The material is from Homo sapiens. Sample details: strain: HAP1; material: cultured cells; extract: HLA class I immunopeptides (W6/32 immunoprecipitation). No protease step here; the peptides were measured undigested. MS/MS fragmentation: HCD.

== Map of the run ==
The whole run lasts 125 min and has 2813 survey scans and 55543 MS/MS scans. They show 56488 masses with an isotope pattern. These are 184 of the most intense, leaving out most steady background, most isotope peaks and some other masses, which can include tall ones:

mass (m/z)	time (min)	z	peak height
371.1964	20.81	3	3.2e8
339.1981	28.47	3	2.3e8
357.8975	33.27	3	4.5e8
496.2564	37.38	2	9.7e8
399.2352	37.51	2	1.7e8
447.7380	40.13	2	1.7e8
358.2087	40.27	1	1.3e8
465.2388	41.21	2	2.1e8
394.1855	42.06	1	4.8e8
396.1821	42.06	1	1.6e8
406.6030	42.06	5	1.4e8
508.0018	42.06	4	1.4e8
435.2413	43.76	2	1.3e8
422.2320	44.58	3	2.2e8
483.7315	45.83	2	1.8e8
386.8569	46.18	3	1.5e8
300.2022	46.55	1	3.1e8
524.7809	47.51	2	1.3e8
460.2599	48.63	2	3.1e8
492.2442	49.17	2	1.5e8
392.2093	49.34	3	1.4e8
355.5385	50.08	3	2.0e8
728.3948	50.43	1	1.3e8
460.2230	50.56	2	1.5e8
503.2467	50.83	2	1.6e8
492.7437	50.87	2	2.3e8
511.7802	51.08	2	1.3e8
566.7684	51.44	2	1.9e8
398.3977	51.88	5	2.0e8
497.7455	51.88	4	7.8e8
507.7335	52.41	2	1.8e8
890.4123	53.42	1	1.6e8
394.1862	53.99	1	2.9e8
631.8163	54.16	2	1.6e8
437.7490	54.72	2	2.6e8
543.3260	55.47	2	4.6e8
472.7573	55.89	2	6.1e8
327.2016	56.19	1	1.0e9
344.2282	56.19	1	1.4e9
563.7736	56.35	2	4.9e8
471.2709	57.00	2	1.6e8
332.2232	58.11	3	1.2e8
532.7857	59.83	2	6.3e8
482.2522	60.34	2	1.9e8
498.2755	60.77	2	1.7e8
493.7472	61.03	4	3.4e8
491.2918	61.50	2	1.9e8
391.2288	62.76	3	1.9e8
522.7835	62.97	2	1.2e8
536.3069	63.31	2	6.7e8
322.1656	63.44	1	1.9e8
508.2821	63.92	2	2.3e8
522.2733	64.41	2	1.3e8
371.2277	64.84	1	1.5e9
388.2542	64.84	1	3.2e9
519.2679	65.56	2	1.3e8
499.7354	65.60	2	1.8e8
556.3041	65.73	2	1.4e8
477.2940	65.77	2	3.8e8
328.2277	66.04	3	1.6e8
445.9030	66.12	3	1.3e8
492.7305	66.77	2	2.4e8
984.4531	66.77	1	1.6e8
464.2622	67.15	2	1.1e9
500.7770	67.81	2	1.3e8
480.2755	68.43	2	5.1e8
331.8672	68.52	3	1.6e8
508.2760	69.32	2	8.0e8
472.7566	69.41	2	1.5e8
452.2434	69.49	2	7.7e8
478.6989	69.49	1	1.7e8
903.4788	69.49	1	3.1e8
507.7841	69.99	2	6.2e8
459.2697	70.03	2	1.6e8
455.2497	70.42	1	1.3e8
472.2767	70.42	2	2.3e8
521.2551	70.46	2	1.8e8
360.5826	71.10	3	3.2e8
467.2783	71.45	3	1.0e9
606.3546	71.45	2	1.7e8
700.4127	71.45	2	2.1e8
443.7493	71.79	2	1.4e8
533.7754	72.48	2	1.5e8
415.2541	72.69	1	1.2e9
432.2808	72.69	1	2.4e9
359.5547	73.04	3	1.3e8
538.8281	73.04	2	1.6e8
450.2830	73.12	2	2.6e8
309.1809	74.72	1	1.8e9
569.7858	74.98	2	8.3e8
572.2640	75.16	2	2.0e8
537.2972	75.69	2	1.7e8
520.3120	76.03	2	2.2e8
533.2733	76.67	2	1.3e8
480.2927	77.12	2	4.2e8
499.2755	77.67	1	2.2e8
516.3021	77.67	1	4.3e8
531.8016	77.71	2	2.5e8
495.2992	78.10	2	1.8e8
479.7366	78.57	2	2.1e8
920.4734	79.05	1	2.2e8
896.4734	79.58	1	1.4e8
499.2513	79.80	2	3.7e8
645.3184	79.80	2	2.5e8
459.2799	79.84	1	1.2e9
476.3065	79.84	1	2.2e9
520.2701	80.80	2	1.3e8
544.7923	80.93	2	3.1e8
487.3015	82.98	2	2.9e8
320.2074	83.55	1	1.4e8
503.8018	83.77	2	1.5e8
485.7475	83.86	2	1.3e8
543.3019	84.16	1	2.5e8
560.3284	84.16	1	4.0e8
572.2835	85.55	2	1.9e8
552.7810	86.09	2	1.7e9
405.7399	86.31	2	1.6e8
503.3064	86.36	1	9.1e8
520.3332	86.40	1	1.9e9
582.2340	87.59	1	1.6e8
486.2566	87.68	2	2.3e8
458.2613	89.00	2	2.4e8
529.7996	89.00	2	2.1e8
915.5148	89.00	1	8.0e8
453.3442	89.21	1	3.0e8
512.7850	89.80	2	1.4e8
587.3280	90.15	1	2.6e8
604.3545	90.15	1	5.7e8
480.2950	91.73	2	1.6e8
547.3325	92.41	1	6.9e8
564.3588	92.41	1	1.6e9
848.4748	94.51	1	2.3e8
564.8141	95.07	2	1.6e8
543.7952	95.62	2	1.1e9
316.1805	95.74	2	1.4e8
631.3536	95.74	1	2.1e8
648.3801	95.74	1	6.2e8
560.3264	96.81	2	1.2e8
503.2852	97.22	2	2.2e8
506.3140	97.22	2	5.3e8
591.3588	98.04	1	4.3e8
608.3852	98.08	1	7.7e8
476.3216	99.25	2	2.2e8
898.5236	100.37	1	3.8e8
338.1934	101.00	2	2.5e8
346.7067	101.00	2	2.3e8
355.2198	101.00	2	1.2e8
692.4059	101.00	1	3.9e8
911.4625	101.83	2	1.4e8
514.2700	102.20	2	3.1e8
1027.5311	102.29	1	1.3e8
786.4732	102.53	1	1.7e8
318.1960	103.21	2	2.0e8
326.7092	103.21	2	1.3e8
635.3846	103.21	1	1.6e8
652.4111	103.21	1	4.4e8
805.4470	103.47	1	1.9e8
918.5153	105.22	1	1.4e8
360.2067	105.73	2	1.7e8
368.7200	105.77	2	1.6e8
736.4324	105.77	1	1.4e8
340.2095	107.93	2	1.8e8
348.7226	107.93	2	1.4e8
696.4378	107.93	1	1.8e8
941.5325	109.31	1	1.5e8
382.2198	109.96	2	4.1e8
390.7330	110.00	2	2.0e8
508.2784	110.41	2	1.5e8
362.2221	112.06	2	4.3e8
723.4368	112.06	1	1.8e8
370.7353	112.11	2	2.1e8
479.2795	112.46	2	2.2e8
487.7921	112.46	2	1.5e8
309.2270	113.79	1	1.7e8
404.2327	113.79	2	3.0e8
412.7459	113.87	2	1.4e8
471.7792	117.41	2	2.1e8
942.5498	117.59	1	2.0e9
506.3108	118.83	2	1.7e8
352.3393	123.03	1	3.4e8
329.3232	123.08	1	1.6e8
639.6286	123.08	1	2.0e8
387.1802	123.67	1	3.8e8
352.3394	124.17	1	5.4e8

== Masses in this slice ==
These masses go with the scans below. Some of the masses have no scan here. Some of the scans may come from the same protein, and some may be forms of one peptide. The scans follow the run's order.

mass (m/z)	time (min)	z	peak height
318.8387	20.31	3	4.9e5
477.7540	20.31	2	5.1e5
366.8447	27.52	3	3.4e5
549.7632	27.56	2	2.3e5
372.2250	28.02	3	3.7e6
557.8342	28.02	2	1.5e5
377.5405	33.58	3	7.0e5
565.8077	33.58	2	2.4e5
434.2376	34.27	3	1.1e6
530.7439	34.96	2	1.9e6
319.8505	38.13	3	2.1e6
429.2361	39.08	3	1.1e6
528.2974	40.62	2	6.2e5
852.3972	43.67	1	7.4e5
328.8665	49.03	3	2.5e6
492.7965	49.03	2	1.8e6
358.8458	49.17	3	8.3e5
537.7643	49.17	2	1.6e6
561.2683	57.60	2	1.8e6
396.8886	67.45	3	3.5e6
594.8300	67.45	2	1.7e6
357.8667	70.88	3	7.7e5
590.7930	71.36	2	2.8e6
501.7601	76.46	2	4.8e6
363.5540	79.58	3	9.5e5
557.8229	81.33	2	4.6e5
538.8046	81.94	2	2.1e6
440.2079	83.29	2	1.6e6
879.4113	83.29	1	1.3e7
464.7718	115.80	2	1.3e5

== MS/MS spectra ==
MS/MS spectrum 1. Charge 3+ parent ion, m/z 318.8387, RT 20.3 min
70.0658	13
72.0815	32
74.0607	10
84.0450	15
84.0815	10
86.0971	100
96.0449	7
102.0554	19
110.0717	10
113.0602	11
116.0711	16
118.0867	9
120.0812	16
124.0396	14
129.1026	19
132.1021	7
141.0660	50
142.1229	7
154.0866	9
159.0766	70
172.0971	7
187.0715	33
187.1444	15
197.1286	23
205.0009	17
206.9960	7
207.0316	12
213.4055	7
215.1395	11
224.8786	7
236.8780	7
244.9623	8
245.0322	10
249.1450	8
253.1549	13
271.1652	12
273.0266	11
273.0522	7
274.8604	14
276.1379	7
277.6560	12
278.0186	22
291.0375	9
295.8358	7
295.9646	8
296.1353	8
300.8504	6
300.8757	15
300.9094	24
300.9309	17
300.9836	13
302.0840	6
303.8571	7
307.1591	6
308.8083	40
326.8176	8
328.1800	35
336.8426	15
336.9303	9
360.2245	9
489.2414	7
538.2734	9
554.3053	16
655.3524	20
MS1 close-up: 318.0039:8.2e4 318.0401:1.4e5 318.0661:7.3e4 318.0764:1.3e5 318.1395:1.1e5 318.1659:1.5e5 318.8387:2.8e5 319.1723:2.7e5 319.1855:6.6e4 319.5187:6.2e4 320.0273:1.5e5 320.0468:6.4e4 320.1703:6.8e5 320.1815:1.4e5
Ions assigned: 118.0867 y1 +V | 360.2245 y3 +NK | 249.1450 y4++ +H | 554.3053 y5 +G | 277.6560 y5++ | 655.3524 y6 +T | 328.1800 y6++ | 187.0715 b2 +GE | 159.0766 a2 | 296.1353 int TGH | 72.0815 V immonium | 74.0607 T immonium | 84.0450 E-H2O immonium | 84.0815 K-NH3 immonium | 86.0971 L/I immonium | 102.0554 E immonium | 110.0717 H immonium
Candidates:
  GEITGHNKV	99%

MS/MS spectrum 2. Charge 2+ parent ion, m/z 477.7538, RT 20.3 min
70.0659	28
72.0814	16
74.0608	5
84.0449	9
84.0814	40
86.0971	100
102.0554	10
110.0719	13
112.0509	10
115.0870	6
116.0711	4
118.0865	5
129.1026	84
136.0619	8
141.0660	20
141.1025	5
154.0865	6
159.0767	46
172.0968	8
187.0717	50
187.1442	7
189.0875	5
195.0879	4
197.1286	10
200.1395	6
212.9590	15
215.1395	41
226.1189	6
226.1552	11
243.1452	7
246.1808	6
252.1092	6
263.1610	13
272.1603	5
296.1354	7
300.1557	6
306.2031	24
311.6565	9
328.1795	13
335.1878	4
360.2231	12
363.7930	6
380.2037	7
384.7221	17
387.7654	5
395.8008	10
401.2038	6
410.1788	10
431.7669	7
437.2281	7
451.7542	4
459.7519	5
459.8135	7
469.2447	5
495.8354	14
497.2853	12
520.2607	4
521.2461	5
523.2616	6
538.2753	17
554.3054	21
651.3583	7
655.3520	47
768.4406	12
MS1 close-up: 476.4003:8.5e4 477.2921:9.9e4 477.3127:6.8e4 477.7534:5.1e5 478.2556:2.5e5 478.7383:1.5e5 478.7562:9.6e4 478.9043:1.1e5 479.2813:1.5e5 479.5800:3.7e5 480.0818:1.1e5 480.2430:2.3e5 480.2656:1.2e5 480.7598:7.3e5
Same neutral mass as scan 1, at another charge and at about the same time. Recurring here: that scan's b2, y1, y3, y5, y6 and y6++.
Ions assigned: 118.0865 y1 +V | 246.1808 y2 +K | 360.2231 y3 +N | 497.2853 y4 +H | 554.3054 y5 +G | 655.3520 y6 +T | 328.1795 y6++ | 768.4406 y7 +I | 384.7221 y7++ | 187.0717 b2 +GE | 300.1557 b3 +I | 401.2038 b4 +T | 159.0767 a2 | 272.1603 a3 | 469.2447 prec-NH3++ | 187.1442 int IT-CO | 195.0879 int GH | 197.1286 int IT-H2O | 215.1395 int IT | 243.1452 int NK | 252.1092 int HN | 296.1354 int TGH | 380.2037 int HNK | 410.1788 int TGHN | 437.2281 int GHNK | 72.0814 V immonium | 74.0608 T immonium | 84.0449 E-H2O immonium | 84.0814 K-NH3 immonium | 86.0971 L/I immonium | 102.0554 E immonium | 110.0719 H immonium
Candidates:
  GEITGHNKV	99%

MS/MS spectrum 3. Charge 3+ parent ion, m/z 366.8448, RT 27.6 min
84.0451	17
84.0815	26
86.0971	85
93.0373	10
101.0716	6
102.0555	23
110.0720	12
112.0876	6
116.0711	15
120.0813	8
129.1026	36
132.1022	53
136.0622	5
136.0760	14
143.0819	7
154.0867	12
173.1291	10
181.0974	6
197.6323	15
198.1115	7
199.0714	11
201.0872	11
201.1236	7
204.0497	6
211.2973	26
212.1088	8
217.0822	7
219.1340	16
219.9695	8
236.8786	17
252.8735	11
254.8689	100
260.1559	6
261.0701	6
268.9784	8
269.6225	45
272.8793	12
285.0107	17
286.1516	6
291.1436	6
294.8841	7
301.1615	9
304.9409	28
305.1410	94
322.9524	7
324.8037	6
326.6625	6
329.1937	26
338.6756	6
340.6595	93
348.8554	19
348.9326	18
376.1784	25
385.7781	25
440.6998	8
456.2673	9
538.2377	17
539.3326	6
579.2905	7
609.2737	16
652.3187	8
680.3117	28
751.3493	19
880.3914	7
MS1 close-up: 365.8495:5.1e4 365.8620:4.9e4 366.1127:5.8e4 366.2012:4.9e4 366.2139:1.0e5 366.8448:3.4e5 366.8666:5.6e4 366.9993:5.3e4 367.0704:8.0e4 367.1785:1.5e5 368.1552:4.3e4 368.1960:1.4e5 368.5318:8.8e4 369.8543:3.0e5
Ions assigned: 132.1022 y1 +L | 219.1340 y2 +S | 286.1516 b2 +RE | 212.1088 b3++ +H | 538.2377 b4 +D | 269.6225 b4++ | 609.2737 b5 +A | 305.1410 b5++ | 680.3117 b6 +A | 340.6595 b6++ | 751.3493 b7 +A | 376.1784 b7++ | 880.3914 b8 +E | 440.6998 b8++ | 201.1236 y2-H2O | 652.3187 a6 | 143.0819 int AA | 199.0714 int ES-H2O | 201.0872 int AE | 217.0822 int ES | 84.0451 E-H2O immonium | 86.0971 L/I immonium | 102.0555 E immonium | 110.0720 H immonium | 112.0876 R-NH3 immonium
Candidates:
  REHDAAAESL	99%

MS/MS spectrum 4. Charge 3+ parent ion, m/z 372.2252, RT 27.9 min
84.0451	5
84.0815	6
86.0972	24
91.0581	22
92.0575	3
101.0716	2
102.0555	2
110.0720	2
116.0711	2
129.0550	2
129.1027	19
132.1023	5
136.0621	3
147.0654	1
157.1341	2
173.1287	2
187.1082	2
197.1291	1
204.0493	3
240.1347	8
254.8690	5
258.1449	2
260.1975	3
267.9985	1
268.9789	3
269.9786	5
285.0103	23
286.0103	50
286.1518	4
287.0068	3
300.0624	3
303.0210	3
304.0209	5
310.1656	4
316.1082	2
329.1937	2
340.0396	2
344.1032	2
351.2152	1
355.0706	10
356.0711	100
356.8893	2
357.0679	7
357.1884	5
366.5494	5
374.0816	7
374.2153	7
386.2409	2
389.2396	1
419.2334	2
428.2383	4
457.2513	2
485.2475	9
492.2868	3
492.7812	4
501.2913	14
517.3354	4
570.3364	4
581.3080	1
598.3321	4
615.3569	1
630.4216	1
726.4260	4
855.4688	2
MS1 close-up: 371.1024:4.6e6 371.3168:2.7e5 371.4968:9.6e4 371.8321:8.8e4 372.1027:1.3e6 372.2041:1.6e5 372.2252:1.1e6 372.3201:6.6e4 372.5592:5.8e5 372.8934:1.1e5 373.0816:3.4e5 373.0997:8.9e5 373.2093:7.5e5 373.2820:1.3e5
Ions assigned: 132.1023 y1 +L | 260.1975 y2 +K | 389.2396 y3 +E | 517.3354 y4 +K | 630.4216 y5 +I | 286.1518 b2 +RE | 357.1884 b3 +A | 485.2475 b4 +Q | 598.3321 b5 +I | 726.4260 b6 +K | 855.4688 b7 +E | 428.2383 b7++ | 492.2868 b8++ +K | 581.3080 b5-NH3 | 419.2334 b7-H2O++ | 329.1937 a3 | 457.2513 a4 | 570.3364 a5 | 366.5494 prec-NH3+++ | 84.0451 E-H2O immonium | 84.0815 K-NH3 immonium | 86.0972 L/I immonium | 101.0716 Q immonium | 102.0555 E immonium
Candidates:
  REAQIKEKL	99%

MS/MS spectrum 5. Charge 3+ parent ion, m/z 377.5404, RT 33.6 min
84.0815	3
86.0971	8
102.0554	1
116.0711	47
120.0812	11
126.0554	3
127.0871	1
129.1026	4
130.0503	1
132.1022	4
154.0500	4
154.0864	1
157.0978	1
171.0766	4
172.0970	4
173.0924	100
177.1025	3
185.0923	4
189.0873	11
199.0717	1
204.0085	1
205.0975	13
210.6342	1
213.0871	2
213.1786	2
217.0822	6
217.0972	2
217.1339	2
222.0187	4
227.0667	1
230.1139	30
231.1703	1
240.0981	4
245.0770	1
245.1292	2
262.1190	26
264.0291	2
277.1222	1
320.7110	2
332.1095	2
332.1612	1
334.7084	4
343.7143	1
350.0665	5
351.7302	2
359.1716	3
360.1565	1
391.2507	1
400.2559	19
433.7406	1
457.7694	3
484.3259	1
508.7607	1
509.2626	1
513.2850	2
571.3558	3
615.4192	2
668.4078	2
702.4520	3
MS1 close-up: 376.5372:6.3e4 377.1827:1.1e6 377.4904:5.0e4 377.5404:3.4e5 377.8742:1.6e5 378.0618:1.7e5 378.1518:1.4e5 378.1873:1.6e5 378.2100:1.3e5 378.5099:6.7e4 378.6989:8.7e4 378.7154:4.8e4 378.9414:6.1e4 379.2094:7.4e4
Ions assigned: 132.1022 y1 +L | 231.1703 y2 +V | 615.4192 y6 | 702.4520 y7 +S | 351.7302 y7++ | 400.2559 y8++ +P | 457.7694 y9++ +D | 217.0822 b2 +SE | 332.1095 b3 +D | 391.2507 y8-H2O++ | 513.2850 y10-H2O++ | 199.0717 b2-H2O | 189.0873 a2 | 84.0815 K-NH3 immonium | 86.0971 L/I immonium | 102.0554 E immonium
Candidates:
  SEDPSGKKAVL	99%

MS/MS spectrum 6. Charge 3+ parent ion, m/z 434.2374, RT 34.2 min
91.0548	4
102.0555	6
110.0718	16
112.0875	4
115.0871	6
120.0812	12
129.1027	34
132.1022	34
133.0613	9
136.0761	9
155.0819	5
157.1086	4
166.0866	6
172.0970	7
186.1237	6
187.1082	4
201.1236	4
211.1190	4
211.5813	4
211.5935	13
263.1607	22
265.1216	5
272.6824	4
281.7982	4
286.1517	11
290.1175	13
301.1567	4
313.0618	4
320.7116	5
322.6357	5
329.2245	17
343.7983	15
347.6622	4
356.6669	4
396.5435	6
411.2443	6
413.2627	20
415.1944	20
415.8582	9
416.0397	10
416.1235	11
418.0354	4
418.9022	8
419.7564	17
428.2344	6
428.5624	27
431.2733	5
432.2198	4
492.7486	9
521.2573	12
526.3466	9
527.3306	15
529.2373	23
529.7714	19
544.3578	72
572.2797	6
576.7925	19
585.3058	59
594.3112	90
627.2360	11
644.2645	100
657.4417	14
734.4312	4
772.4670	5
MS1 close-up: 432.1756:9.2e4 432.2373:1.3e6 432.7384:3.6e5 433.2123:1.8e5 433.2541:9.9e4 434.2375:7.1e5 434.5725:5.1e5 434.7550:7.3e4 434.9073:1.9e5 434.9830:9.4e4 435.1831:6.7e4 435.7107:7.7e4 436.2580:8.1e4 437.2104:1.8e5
Ions assigned: 132.1022 y1 +L | 544.3578 y5 | 272.6824 y5++ | 657.4417 y6 +I | 329.2245 y6++ | 772.4670 y7 +D | 286.1517 b2 +RE | 415.1944 b3 +E | 529.2373 b4 +N | 265.1216 b4++ | 644.2645 b5 +D | 322.6357 b5++ | 492.7486 b8++ +IAR | 521.2573 b9++ +G | 585.3058 b10++ +K | 527.3306 y5-NH3 | 320.7116 y6-NH3++ | 627.2360 b5-NH3 | 576.7925 b10-NH3++ | 428.2344 prec-H2O+++ | 428.5624 prec-NH3+++ | 186.1237 int GK | 413.2627 int ARGK | 102.0555 E immonium | 112.0875 R-NH3 immonium
Candidates:
  REENDIARGKL	99%

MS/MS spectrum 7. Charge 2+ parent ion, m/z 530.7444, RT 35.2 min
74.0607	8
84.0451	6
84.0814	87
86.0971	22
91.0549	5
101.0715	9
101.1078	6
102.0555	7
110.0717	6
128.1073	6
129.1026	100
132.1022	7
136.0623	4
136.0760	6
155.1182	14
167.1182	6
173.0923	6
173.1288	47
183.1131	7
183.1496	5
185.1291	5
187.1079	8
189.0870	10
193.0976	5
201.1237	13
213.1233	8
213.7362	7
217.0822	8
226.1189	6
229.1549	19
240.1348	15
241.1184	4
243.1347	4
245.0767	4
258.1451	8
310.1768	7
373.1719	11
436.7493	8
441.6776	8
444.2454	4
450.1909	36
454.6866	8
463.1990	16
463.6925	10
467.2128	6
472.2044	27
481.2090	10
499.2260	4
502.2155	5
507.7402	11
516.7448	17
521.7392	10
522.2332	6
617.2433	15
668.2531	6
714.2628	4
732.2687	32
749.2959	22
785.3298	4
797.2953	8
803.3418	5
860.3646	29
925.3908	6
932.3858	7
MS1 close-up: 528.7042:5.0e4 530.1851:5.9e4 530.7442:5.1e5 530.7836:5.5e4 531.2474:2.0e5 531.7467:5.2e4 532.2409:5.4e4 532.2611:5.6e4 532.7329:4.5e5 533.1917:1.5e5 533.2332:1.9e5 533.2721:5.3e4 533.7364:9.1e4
Ions assigned: 803.3418 y8 | 860.3646 y9 +G | 201.1237 b2 +TV | 258.1451 b3 +G | 373.1719 b4 +D | 502.2155 b5 +E | 785.3298 y8-H2O | 183.1131 b2-H2O | 240.1348 b3-H2O | 925.3908 b10-H2O | 74.0607 a1 | 173.1288 a2 | 521.7392 prec-H2O++ | 522.2332 prec-NH3++ | 84.0451 E-H2O immonium | 102.0555 E immonium
Candidates:
  TVGDEGADTPV	90%

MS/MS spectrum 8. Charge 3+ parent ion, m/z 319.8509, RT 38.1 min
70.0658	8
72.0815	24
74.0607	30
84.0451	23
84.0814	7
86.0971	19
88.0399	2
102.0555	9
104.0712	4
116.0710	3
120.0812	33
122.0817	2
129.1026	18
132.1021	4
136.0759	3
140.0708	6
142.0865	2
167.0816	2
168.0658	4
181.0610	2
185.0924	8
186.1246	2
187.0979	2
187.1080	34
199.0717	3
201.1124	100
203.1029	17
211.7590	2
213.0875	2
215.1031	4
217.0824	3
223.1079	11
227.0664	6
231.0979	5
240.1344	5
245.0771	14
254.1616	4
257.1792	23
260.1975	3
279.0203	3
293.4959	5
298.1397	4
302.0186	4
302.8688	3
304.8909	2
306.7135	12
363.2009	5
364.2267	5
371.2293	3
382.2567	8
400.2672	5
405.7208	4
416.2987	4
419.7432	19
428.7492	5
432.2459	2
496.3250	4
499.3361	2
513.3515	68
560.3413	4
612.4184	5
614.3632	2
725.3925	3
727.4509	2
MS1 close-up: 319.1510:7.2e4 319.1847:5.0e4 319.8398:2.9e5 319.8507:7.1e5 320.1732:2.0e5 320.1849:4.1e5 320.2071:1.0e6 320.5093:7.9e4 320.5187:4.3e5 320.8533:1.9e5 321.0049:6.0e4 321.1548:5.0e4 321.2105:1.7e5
Ions assigned: 132.1021 y1 +L | 260.1975 y2 +K | 416.2987 y3 +R | 513.3515 y4 +P | 257.1792 y4++ | 612.4184 y5 +V | 306.7135 y5++ | 727.4509 y6 +D | 364.2267 y6++ | 428.7492 y7++ +E | 231.0979 b2 +TE | 496.3250 y4-NH3 | 419.7432 y7-H2O++ | 213.0875 b2-H2O | 74.0607 a1 | 203.1029 a2 | 187.1080 int DV-CO | 215.1031 int DV | 217.0824 int ED-CO | 227.0664 int ED-H2O | 245.0771 int ED | 254.1616 int PR | 382.2567 int PRK | 70.0658 P immonium | 72.0815 V immonium | 84.0451 E-H2O immonium | 84.0814 K-NH3 immonium | 86.0971 L/I immonium | 88.0399 D immonium | 102.0555 E immonium
Candidates:
  TEDVPRKL	99%

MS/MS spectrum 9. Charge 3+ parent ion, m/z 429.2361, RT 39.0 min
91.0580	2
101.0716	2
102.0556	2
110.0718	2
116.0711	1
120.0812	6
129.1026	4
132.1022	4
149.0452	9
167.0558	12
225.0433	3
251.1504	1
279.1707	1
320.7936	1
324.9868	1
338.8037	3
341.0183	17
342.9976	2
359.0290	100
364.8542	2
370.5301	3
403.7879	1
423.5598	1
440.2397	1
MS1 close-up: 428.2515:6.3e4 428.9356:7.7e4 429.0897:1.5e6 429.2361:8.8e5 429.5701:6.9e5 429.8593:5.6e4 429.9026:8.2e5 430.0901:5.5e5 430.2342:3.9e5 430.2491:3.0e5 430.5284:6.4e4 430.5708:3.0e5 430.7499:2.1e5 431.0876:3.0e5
Ions assigned: 132.1022 y1 +L | 279.1707 y2 +F | 440.2397 b7++ | 423.5598 prec-NH3+++ | 101.0716 Q immonium | 102.0556 E immonium | 110.0718 H immonium | 120.0812 F immonium
Candidates:
  KLHEENKQFL	75%
  KKHNEEIQFL	15%
More than one sequence is compatible with the scan.

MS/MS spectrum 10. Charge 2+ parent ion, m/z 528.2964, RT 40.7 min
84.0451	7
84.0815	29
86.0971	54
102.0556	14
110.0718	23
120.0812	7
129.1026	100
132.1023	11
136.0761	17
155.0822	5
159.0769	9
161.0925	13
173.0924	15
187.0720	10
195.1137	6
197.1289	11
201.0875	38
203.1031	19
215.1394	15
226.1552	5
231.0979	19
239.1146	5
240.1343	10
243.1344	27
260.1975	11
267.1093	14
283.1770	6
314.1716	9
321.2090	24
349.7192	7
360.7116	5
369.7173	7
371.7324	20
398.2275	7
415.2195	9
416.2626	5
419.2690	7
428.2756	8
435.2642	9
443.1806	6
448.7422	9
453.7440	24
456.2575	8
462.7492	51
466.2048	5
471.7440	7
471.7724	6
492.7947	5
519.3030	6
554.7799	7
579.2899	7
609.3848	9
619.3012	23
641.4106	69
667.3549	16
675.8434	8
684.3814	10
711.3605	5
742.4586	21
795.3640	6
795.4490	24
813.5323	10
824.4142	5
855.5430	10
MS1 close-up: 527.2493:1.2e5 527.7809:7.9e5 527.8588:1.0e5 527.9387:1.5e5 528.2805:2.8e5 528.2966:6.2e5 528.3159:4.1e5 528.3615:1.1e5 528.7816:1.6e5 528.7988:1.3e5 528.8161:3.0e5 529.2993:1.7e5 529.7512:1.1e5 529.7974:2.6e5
Ions assigned: 132.1023 y1 +L | 435.2642 y8++ | 187.0720 b2 +GE | 456.2575 b4 +LR | 667.3549 b7 +GPG | 795.4490 b8 +K | 398.2275 b8++ | 462.7492 b9++ +E | 243.1344 y2-H2O | 369.7173 y7-H2O++ | 453.7440 b9-H2O++ | 159.0769 a2 | 283.1770 int PGK | 84.0451 E-H2O immonium | 84.0815 K-NH3 immonium | 86.0971 L/I immonium | 102.0556 E immonium
Candidates:
  GELRGPGKEL	98%

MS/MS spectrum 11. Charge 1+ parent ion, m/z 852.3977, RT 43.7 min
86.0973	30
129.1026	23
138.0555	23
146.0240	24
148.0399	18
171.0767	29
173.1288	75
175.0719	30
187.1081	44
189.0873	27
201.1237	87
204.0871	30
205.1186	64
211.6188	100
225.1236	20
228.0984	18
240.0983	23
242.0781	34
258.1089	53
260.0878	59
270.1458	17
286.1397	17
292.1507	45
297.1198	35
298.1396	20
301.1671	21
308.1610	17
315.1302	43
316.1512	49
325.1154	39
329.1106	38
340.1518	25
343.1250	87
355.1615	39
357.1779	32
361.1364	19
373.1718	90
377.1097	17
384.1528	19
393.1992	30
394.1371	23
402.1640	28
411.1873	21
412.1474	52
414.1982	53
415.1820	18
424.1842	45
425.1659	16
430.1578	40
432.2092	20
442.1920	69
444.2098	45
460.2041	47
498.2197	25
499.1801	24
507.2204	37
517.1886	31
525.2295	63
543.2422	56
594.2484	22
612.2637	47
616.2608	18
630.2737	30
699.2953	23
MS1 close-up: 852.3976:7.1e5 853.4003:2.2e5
Ions assigned: 205.1186 y2 +SV | 292.1507 y3 +S | 393.1992 y4 +T | 201.1237 b2 +SL | 316.1512 b3 +D | 373.1718 b4 +G | 460.2041 b5 +S | 187.1081 y2-H2O | 355.1615 b4-H2O | 442.1920 b5-H2O | 543.2422 b6-H2O | 630.2737 b7-H2O | 173.1288 a2 | 432.2092 a5 | 242.0781 int DGS-H2O | 260.0878 int DGS | 286.1397 int LDG | 361.1364 int DGST | 86.0973 L/I immonium
Candidates:
  SLDGSTSSV	99%

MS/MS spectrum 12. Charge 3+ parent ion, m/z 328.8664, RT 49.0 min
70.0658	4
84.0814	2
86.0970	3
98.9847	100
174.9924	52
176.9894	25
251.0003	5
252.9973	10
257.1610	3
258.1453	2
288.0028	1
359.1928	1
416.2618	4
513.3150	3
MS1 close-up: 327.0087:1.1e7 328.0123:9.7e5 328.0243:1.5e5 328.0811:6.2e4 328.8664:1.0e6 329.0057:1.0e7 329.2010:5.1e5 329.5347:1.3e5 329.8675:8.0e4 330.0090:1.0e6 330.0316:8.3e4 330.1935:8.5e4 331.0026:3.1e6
Ions assigned: 416.2618 y4 | 513.3150 y5 +P | 257.1610 y5++ | 258.1453 b2 +KE | 359.1928 b3 +T | 70.0658 P immonium | 84.0814 K-NH3 immonium | 86.0970 L/I immonium
Candidates:
  KETLPGARI	90%

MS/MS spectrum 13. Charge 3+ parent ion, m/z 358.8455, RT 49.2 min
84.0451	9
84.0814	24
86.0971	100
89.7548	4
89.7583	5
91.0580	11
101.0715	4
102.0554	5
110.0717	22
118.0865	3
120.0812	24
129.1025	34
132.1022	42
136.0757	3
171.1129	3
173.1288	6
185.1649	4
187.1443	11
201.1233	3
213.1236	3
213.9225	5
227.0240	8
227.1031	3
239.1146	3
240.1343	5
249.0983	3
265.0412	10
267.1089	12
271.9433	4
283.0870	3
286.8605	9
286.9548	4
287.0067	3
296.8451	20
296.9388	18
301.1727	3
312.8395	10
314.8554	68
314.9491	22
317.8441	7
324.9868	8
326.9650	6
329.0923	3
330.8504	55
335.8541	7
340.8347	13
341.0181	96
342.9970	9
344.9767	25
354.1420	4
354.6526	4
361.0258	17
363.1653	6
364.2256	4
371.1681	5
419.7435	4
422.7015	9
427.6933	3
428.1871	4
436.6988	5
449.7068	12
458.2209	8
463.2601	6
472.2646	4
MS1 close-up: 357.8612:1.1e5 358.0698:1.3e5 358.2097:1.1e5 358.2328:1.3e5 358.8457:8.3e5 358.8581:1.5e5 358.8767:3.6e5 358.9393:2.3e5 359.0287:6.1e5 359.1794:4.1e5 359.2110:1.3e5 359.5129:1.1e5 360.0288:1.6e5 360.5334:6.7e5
Ions assigned: 132.1022 y1 +L | 267.1089 b2 +HE | 354.1420 b3 +S | 363.1653 b6++ +KEN | 436.6988 b7++ +F | 249.0983 b2-H2O | 354.6526 b6-NH3++ | 427.6933 b7-H2O++ | 428.1871 b7-NH3++ | 239.1146 a2 | 84.0451 E-H2O immonium | 84.0814 K-NH3 immonium | 86.0971 L/I immonium | 102.0554 E immonium | 110.0717 H immonium | 120.0812 F immonium
Candidates:
  HESKENFAL	95%

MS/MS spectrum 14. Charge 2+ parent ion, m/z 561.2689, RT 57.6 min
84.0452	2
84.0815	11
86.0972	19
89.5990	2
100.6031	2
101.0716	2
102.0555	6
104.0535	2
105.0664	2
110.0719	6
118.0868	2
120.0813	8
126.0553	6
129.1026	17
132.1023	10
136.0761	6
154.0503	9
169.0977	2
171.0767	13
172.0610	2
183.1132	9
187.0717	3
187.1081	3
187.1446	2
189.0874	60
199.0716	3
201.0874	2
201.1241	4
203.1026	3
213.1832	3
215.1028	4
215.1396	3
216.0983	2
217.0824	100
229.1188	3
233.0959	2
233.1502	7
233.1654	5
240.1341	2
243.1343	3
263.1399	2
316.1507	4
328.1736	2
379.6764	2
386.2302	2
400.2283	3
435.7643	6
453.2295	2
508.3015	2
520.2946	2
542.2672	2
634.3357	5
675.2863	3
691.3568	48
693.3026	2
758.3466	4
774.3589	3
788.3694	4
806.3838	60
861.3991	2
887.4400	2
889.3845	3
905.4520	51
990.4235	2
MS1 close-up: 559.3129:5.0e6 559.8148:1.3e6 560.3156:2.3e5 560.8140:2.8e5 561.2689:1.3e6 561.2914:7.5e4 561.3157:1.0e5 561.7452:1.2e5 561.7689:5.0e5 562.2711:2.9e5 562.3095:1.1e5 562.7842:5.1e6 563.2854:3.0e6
Ions assigned: 132.1023 y1 +L | 233.1502 y2 +T | 520.2946 y4 +RM | 634.3357 y5 +N | 691.3568 y6 +G | 806.3838 y7 +D | 905.4520 y8 +V | 453.2295 y8++ | 217.0824 b2 +SE | 316.1507 b3 +V | 758.3466 b7 | 379.6764 b7++ | 889.3845 b8 +M | 215.1396 y2-H2O | 788.3694 y7-H2O | 887.4400 y8-H2O | 199.0716 b2-H2O | 189.0874 a2 | 187.1081 int VD-CO | 201.1241 int EV-CO | 215.1028 int VD | 229.1188 int EV | 233.0959 int MT | 328.1736 int GNR | 84.0452 E-H2O immonium | 86.0972 L/I immonium | 102.0555 E immonium | 104.0535 M immonium
Candidates:
  SEVDGNRMTL	99%

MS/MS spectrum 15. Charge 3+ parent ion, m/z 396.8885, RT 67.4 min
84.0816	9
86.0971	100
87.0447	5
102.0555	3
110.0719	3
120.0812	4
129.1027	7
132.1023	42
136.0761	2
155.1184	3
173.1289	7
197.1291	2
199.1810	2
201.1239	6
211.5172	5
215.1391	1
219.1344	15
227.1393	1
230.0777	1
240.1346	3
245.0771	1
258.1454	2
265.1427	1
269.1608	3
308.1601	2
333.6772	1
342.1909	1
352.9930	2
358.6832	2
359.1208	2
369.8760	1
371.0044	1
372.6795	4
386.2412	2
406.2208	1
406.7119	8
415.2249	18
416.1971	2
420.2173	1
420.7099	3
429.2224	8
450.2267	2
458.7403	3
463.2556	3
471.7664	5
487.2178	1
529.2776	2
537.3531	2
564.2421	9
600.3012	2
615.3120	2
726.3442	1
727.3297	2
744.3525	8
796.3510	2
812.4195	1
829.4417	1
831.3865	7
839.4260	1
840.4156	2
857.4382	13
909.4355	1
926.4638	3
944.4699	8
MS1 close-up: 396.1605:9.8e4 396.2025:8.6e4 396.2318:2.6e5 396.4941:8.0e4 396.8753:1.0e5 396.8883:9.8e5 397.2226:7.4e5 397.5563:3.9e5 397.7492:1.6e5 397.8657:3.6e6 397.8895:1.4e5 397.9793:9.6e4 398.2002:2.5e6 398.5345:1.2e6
Ions assigned: 132.1023 y1 +L | 219.1344 y2 +S | 258.1454 b2 +KE | 386.2412 b3 +K | 615.3120 b5 +ND | 308.1601 b5++ | 744.3525 b6 +E | 372.6795 b6++ | 857.4382 b7 +I | 429.2224 b7++ | 529.2776 b9++ +LS | 201.1239 y2-H2O | 240.1346 b2-H2O | 726.3442 b6-H2O | 727.3297 b6-NH3 | 839.4260 b7-H2O | 840.4156 b7-NH3 | 420.2173 b7-H2O++ | 420.7099 b7-NH3++ | 829.4417 a7 | 230.0777 int ND | 245.0771 int DE | 359.1208 int NDE | 487.2178 int EKND | 84.0816 K-NH3 immonium | 86.0971 L/I immonium | 102.0555 E immonium
Candidates:
  KEKNDEILSL	99%

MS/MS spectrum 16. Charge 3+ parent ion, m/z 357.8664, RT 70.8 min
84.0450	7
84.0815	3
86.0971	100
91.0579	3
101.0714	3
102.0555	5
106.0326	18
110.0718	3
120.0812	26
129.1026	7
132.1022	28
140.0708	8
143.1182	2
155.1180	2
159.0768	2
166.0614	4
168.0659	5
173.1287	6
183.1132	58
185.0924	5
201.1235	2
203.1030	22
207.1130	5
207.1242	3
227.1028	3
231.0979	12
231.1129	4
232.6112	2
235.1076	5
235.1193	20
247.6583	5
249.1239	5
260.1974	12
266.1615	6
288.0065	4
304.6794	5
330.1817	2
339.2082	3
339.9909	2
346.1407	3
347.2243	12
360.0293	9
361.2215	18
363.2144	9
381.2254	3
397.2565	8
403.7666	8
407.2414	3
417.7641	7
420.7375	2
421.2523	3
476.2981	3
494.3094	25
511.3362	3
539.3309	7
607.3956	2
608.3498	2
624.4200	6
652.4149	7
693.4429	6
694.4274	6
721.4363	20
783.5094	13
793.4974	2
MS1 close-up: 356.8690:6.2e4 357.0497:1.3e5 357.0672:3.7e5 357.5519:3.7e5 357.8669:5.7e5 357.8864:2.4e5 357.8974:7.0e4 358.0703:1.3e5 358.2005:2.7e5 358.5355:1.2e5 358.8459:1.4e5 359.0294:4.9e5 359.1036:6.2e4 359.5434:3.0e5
Ions assigned: 132.1022 y1 +I | 260.1974 y2 +K | 397.2565 y3 +H | 494.3094 y4 +P | 247.6583 y4++ | 607.3956 y5 +I | 694.4274 y6 +S | 421.2523 y7++ +F | 231.0979 b2 +TE | 476.2981 y4-H2O | 203.1030 a2 | 173.1287 int SI-CO | 183.1132 int SI-H2O | 201.1235 int SI | 207.1130 int FS-CO | 207.1242 int PH-CO | 235.1076 int FS | 235.1193 int PH | 266.1615 int HK | 363.2144 int PHK | 84.0450 E-H2O immonium | 84.0815 K-NH3 immonium | 86.0971 L/I immonium | 102.0555 E immonium | 110.0718 H immonium | 120.0812 F immonium
Candidates:
  TEFSIPHKI	99%

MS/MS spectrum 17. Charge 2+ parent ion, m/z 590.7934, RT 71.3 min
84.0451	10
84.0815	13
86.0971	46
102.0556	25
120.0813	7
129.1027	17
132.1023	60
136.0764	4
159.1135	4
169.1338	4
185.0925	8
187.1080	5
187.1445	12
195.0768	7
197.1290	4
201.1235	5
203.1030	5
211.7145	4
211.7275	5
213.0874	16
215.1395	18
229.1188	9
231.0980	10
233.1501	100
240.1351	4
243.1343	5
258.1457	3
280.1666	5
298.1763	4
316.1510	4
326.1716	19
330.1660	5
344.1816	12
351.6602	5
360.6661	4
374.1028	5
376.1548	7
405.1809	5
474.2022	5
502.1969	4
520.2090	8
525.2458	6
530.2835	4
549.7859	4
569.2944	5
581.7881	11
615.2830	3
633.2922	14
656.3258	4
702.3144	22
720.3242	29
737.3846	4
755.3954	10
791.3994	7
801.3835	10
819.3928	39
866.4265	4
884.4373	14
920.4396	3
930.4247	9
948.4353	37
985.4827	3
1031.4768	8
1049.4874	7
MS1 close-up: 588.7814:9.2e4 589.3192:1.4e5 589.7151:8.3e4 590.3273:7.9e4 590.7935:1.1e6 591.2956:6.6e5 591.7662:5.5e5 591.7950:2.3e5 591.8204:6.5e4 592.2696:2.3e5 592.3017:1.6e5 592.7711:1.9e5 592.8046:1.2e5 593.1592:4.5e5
Ions assigned: 132.1023 y1 +L | 233.1501 y2 +T | 258.1457 b2 +KE | 405.1809 b3 +M[+15.9949] | 520.2090 b4 +D | 633.2922 b5 +L | 720.3242 b6 +S | 360.6661 b6++ | 819.3928 b7 +V | 948.4353 b8 +E | 1049.4874 b9 +T | 525.2458 b9++ | 215.1395 y2-H2O | 344.1816 y3-H2O | 530.2835 y5-H2O | 240.1351 b2-H2O | 502.1969 b4-H2O | 569.2944 b5-CH4SO | 615.2830 b5-H2O | 656.3258 b6-CH4SO | 702.3144 b6-H2O | 351.6602 b6-H2O++ | 755.3954 b7-CH4SO | 801.3835 b7-H2O | 884.4373 b8-CH4SO | 930.4247 b8-H2O | 985.4827 b9-CH4SO | 1031.4768 b9-H2O | 791.3994 a7 | 920.4396 a8 | 581.7881 prec-H2O++ | 159.1135 int SV-CO | 187.1080 int SV | 201.1235 int LS | 203.1030 int ET-CO | 213.0874 int ET-H2O | 229.1188 int DL | 231.0980 int ET | 316.1510 int DLS | 330.1660 int VET | 376.1548 int M[+15.9949]DL | 84.0451 E-H2O immonium | 84.0815 K-NH3 immonium | 86.0971 L/I immonium | 102.0556 E immonium
Candidates:
  KEM[+15.9949]DLSVETL	99%

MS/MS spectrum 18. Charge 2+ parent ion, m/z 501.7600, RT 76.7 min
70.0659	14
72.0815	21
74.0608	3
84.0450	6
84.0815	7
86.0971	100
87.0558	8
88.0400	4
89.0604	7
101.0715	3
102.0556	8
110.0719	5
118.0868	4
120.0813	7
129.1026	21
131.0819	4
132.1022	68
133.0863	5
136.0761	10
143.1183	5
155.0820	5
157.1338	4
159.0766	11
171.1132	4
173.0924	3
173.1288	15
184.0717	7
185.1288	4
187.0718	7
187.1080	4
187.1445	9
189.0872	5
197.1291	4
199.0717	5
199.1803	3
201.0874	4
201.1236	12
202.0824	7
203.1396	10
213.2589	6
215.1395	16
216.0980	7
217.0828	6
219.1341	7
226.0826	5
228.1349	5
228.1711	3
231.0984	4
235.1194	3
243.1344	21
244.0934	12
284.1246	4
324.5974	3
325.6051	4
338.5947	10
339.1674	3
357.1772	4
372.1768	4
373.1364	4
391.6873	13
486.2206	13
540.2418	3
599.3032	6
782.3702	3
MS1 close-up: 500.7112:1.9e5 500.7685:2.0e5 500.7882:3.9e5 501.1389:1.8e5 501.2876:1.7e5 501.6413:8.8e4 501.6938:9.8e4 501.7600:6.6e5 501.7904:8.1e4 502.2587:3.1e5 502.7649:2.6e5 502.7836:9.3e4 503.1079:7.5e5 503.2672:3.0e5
Ions assigned: 132.1022 y1 +L | 203.1396 y2 +A | 243.1344 b2 +LE | 372.1768 b3 +E | 486.2206 b4 +N | 599.3032 b5 +I | 185.1288 y2-H2O | 782.3702 b7-H2O | 215.1395 a2 | 131.0819 int SA-CO | 159.0766 int SA | 184.0717 int NS-H2O | 202.0824 int NS | 216.0980 int EN-CO | 226.0826 int EN-H2O | 228.1349 int NI | 244.0934 int EN | 339.1674 int ENI-H2O | 357.1772 int ENI | 373.1364 int EEN | 84.0450 E-H2O immonium | 86.0971 L/I immonium | 87.0558 N immonium | 102.0556 E immonium
Candidates:
  LEENINSAL	99%

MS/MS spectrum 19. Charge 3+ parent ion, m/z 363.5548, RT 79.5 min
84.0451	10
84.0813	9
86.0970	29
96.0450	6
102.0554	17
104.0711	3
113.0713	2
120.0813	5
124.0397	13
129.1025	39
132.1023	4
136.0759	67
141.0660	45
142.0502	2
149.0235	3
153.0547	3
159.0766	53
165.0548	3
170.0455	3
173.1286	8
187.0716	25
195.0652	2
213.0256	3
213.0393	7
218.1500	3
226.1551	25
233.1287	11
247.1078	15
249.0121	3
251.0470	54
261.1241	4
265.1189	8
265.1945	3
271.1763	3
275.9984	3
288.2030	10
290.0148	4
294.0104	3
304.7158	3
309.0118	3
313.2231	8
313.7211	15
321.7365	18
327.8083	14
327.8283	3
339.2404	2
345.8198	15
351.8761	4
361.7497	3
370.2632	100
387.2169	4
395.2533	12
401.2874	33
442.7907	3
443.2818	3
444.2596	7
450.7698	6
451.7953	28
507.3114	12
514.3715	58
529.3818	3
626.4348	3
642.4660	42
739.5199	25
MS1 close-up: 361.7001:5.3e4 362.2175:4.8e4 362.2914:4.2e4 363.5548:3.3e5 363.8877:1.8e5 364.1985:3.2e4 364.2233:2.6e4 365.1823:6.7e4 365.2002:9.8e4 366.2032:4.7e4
Ions assigned: 132.1023 y1 +L | 288.2030 y2 +R | 401.2874 y3 +L | 514.3715 y4 +L | 642.4660 y5 +K | 321.7365 y5++ | 739.5199 y6 +P | 370.2632 y6++ | 451.7953 y7++ +Y | 187.0716 b2 +GE | 271.1763 y2-NH3 | 313.2231 y5-NH3++ | 361.7497 y6-NH3++ | 443.2818 y7-NH3++ | 507.3114 y8-H2O++ | 159.0766 a2 | 226.1551 int PK | 233.1287 int YP-CO | 261.1241 int YP | 339.2404 int PKL | 84.0451 E-H2O immonium | 84.0813 K-NH3 immonium | 86.0970 L/I immonium | 102.0554 E immonium | 136.0759 Y immonium
Candidates:
  GEYPKLLRL	99%

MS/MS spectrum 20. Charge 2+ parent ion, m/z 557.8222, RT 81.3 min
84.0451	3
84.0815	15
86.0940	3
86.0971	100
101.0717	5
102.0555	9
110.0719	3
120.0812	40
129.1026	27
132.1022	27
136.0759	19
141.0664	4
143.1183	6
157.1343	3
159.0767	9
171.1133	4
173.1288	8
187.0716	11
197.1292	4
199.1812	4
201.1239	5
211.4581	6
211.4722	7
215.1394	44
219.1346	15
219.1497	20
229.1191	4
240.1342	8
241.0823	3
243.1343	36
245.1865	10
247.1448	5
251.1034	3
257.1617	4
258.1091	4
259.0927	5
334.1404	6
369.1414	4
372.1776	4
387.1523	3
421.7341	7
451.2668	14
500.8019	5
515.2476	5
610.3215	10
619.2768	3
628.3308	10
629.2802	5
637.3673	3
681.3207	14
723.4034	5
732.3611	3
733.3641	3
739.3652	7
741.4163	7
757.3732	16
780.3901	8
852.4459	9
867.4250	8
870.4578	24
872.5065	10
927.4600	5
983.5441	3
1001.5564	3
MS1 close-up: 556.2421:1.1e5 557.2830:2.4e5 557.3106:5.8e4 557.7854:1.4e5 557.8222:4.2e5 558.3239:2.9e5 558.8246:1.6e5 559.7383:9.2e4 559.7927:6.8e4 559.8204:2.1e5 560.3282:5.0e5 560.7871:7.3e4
Ions assigned: 132.1022 y1 +L | 245.1865 y2 +I | 872.5065 y7 | 1001.5564 y8 +E | 243.1343 b2 +LE | 372.1776 b3 +E | 629.2802 b5 +EQ | 757.3732 b6 +K | 870.4578 b7 +L | 983.5441 b8 +I | 739.3652 b6-H2O | 852.4459 b7-H2O | 215.1394 a2 | 241.0823 int EE-H2O | 257.1617 int QK | 258.1091 int EQ | 259.0927 int EE | 369.1414 int EEQ-H2O | 387.1523 int EEQ | 515.2476 int EEQK | 84.0451 E-H2O immonium | 84.0815 K-NH3 immonium | 86.0971 L/I immonium | 101.0717 Q immonium | 102.0555 E immonium
Candidates:
  LEEEQKLIL	75%
  IEELKQELI	20%
More than one sequence is compatible with the scan.

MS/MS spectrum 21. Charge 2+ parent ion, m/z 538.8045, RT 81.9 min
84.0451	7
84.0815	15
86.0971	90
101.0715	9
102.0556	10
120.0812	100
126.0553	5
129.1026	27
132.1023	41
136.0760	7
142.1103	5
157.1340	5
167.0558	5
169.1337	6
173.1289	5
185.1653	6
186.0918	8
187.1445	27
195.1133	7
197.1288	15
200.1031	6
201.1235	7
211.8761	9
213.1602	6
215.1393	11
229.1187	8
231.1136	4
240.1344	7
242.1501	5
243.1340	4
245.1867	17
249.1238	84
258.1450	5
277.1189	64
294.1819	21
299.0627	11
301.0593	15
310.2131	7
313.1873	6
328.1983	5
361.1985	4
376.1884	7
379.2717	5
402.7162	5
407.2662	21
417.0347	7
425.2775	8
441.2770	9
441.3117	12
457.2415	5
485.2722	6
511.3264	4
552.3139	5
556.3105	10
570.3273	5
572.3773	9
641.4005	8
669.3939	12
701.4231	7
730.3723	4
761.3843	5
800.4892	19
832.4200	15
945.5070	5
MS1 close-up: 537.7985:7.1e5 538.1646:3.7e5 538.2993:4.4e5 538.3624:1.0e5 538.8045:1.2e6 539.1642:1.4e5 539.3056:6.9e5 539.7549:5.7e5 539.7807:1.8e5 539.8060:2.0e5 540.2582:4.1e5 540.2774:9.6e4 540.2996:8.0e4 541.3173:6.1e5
Ions assigned: 132.1023 y1 +L | 245.1867 y2 +L | 572.3773 y5 +KQA | 701.4231 y6 +E | 800.4892 y7 +V | 277.1189 b2 +FE | 376.1884 b3 +V | 761.3843 b6 +EKQ | 832.4200 b7 +A | 945.5070 b8 +L | 249.1238 a2 | 200.1031 int QA | 201.1235 int EV-CO | 229.1187 int EV | 240.1344 int EK-H2O | 258.1450 int EK | 313.1873 int QAL | 328.1983 int KQA | 457.2415 int EKQA | 485.2722 int VEKQ | 84.0451 E-H2O immonium | 84.0815 K-NH3 immonium | 86.0971 L/I immonium | 101.0715 Q immonium | 102.0556 E immonium | 120.0812 F immonium
Candidates:
  FEVEKQALL	99%

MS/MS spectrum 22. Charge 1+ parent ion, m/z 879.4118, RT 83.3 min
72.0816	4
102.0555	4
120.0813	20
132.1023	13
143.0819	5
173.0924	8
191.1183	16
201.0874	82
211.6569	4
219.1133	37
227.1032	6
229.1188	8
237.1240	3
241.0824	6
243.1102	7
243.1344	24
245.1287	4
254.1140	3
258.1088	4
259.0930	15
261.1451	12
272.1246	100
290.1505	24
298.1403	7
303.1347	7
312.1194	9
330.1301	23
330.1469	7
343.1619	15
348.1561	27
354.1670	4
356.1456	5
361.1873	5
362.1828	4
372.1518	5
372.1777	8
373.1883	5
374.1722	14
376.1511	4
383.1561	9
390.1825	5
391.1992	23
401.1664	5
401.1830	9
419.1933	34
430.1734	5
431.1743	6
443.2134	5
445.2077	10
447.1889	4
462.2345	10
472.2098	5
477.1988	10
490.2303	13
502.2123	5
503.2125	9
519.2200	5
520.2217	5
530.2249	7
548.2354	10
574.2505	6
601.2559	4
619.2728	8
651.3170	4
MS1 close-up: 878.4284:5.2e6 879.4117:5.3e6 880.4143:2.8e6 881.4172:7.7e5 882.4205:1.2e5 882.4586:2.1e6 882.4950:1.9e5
Ions assigned: 132.1023 y1 +L | 261.1451 y2 +E | 201.0874 b2 +AE | 272.1246 b3 +A | 419.1933 b4 +F | 490.2303 b5 +A | 619.2728 b6 +E | 243.1344 y2-H2O | 372.1777 y3-H2O | 443.2134 y4-H2O | 401.1830 b4-H2O | 173.0924 a2 | 391.1992 a4 | 462.2345 a5 | 191.1183 int AF-CO | 219.1133 int AF | 241.0824 int EE-H2O | 259.0930 int EE | 290.1505 int AFA | 312.1194 int AEE-H2O | 330.1301 int AEE | 330.1469 int EAF-H2O | 348.1561 int EAF | 477.1988 int FAEE | 102.0555 E immonium | 120.0813 F immonium
Candidates:
  AEAFAEEL	99%

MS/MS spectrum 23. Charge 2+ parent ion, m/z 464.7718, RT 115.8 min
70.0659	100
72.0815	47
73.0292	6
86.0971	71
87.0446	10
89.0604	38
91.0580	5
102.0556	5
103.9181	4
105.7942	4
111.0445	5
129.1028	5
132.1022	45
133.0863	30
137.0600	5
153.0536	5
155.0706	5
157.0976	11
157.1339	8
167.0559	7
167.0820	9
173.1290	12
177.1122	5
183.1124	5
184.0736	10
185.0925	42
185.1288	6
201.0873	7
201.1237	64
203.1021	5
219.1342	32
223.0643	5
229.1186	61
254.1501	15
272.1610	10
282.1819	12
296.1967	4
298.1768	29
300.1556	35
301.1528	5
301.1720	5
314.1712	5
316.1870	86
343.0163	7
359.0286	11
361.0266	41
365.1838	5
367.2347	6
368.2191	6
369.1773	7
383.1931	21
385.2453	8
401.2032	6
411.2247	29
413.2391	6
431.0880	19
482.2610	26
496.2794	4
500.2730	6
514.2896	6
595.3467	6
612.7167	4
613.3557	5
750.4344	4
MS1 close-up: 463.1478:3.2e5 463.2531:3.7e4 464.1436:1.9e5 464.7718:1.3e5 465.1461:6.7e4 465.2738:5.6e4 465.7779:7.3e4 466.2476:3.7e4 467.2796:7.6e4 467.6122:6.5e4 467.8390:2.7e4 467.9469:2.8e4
Ions assigned: 132.1022 y1 +L | 219.1342 y2 +S | 316.1870 y3 +P | 229.1186 b2 +VE | 300.1556 b3 +A | 413.2391 b4 +I | 500.2730 b5 +S | 613.3557 b6 +L | 298.1768 y3-H2O | 482.2610 b5-H2O | 595.3467 b6-H2O | 201.1237 a2 | 272.1610 a3 | 385.2453 a4 | 157.0976 int PS-CO | 157.1339 int AI-CO | 167.0820 int PS-H2O | 185.0925 int PS | 185.1288 int AI | 201.0873 int EA | 314.1712 int EAI | 401.2032 int EAIS | 70.0659 P immonium | 72.0815 V immonium | 86.0971 L/I immonium | 102.0556 E immonium
Candidates:
  VEAISLPSL	99%

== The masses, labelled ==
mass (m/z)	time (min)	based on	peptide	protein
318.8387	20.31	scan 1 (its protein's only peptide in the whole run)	GEITGHNKV	WDR1 (rests on one peptide)
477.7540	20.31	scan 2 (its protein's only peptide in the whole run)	GEITGHNKV	WDR1 (rests on one peptide)
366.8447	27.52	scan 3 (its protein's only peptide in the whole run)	REHDAAAESL	SIKE1 (rests on one peptide)
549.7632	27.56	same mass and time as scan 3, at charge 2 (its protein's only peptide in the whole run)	REHDAAAESL	SIKE1 (rests on one peptide)
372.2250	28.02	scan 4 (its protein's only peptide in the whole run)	REAQIKEKL	ASPSCR1 (rests on one peptide)
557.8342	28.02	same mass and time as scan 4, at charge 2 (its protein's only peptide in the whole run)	REAQIKEKL	ASPSCR1 (rests on one peptide)
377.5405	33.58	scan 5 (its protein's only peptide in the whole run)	SEDPSGKKAVL	COQ8A (rests on one peptide)
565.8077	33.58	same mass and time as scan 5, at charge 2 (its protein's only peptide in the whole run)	SEDPSGKKAVL	COQ8A (rests on one peptide)
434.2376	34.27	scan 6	REENDIARGKL	CEP55
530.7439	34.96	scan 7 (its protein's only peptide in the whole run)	TVGDEGADTPV	EHMT2 (rests on one peptide)
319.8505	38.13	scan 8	TEDVPRKL	RPL6
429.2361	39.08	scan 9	KLHEENKQFL (uncertain)	LSG1, if the peptide is right
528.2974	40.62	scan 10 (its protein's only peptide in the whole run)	GELRGPGKEL	MRNIP (rests on one peptide)
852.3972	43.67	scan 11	SLDGSTSSV	DOP1A
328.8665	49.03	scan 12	KETLPGARI	MTR
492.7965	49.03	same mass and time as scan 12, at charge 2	KETLPGARI	MTR
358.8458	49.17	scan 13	HESKENFAL	HMMR
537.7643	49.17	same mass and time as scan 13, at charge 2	HESKENFAL	HMMR
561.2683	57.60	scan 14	SEVDGNRMTL	CDC6
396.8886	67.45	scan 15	KEKNDEILSL	HMMR
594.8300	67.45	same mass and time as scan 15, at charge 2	KEKNDEILSL	HMMR
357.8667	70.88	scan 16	TEFSIPHKI	VWA8
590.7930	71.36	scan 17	KEM[+15.9949]DLSVETL	BORCS5
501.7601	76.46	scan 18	LEENINSAL	COG5
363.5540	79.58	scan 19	GEYPKLLRL	COG5
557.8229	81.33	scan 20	LEEEQKLIL (uncertain)	LSG1, if the peptide is right
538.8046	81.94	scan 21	FEVEKQALL	HMMR
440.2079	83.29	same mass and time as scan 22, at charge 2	AEAFAEEL	MTR
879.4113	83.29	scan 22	AEAFAEEL	MTR
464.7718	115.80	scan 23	VEAISLPSL	RAB3GAP2

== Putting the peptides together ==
- Scans 12 and 22: 2 peptides of Methionine synthase (MTR, Q99707). These scans cover residues 565-573 and 1134-1141 of its 1265 residues.
- Scans 13, 15 and 21: 3 peptides of Hyaluronan mediated motility receptor (HMMR, O75330). These scans cover residues 262-271, 600-608 and 693-701 of its 724 residues.
- Scans 18 and 19: 2 peptides of Conserved oligomeric Golgi complex subunit 5 (COG5, Q9UP83). These scans cover residues 287-295 and 411-419 of its 860 residues.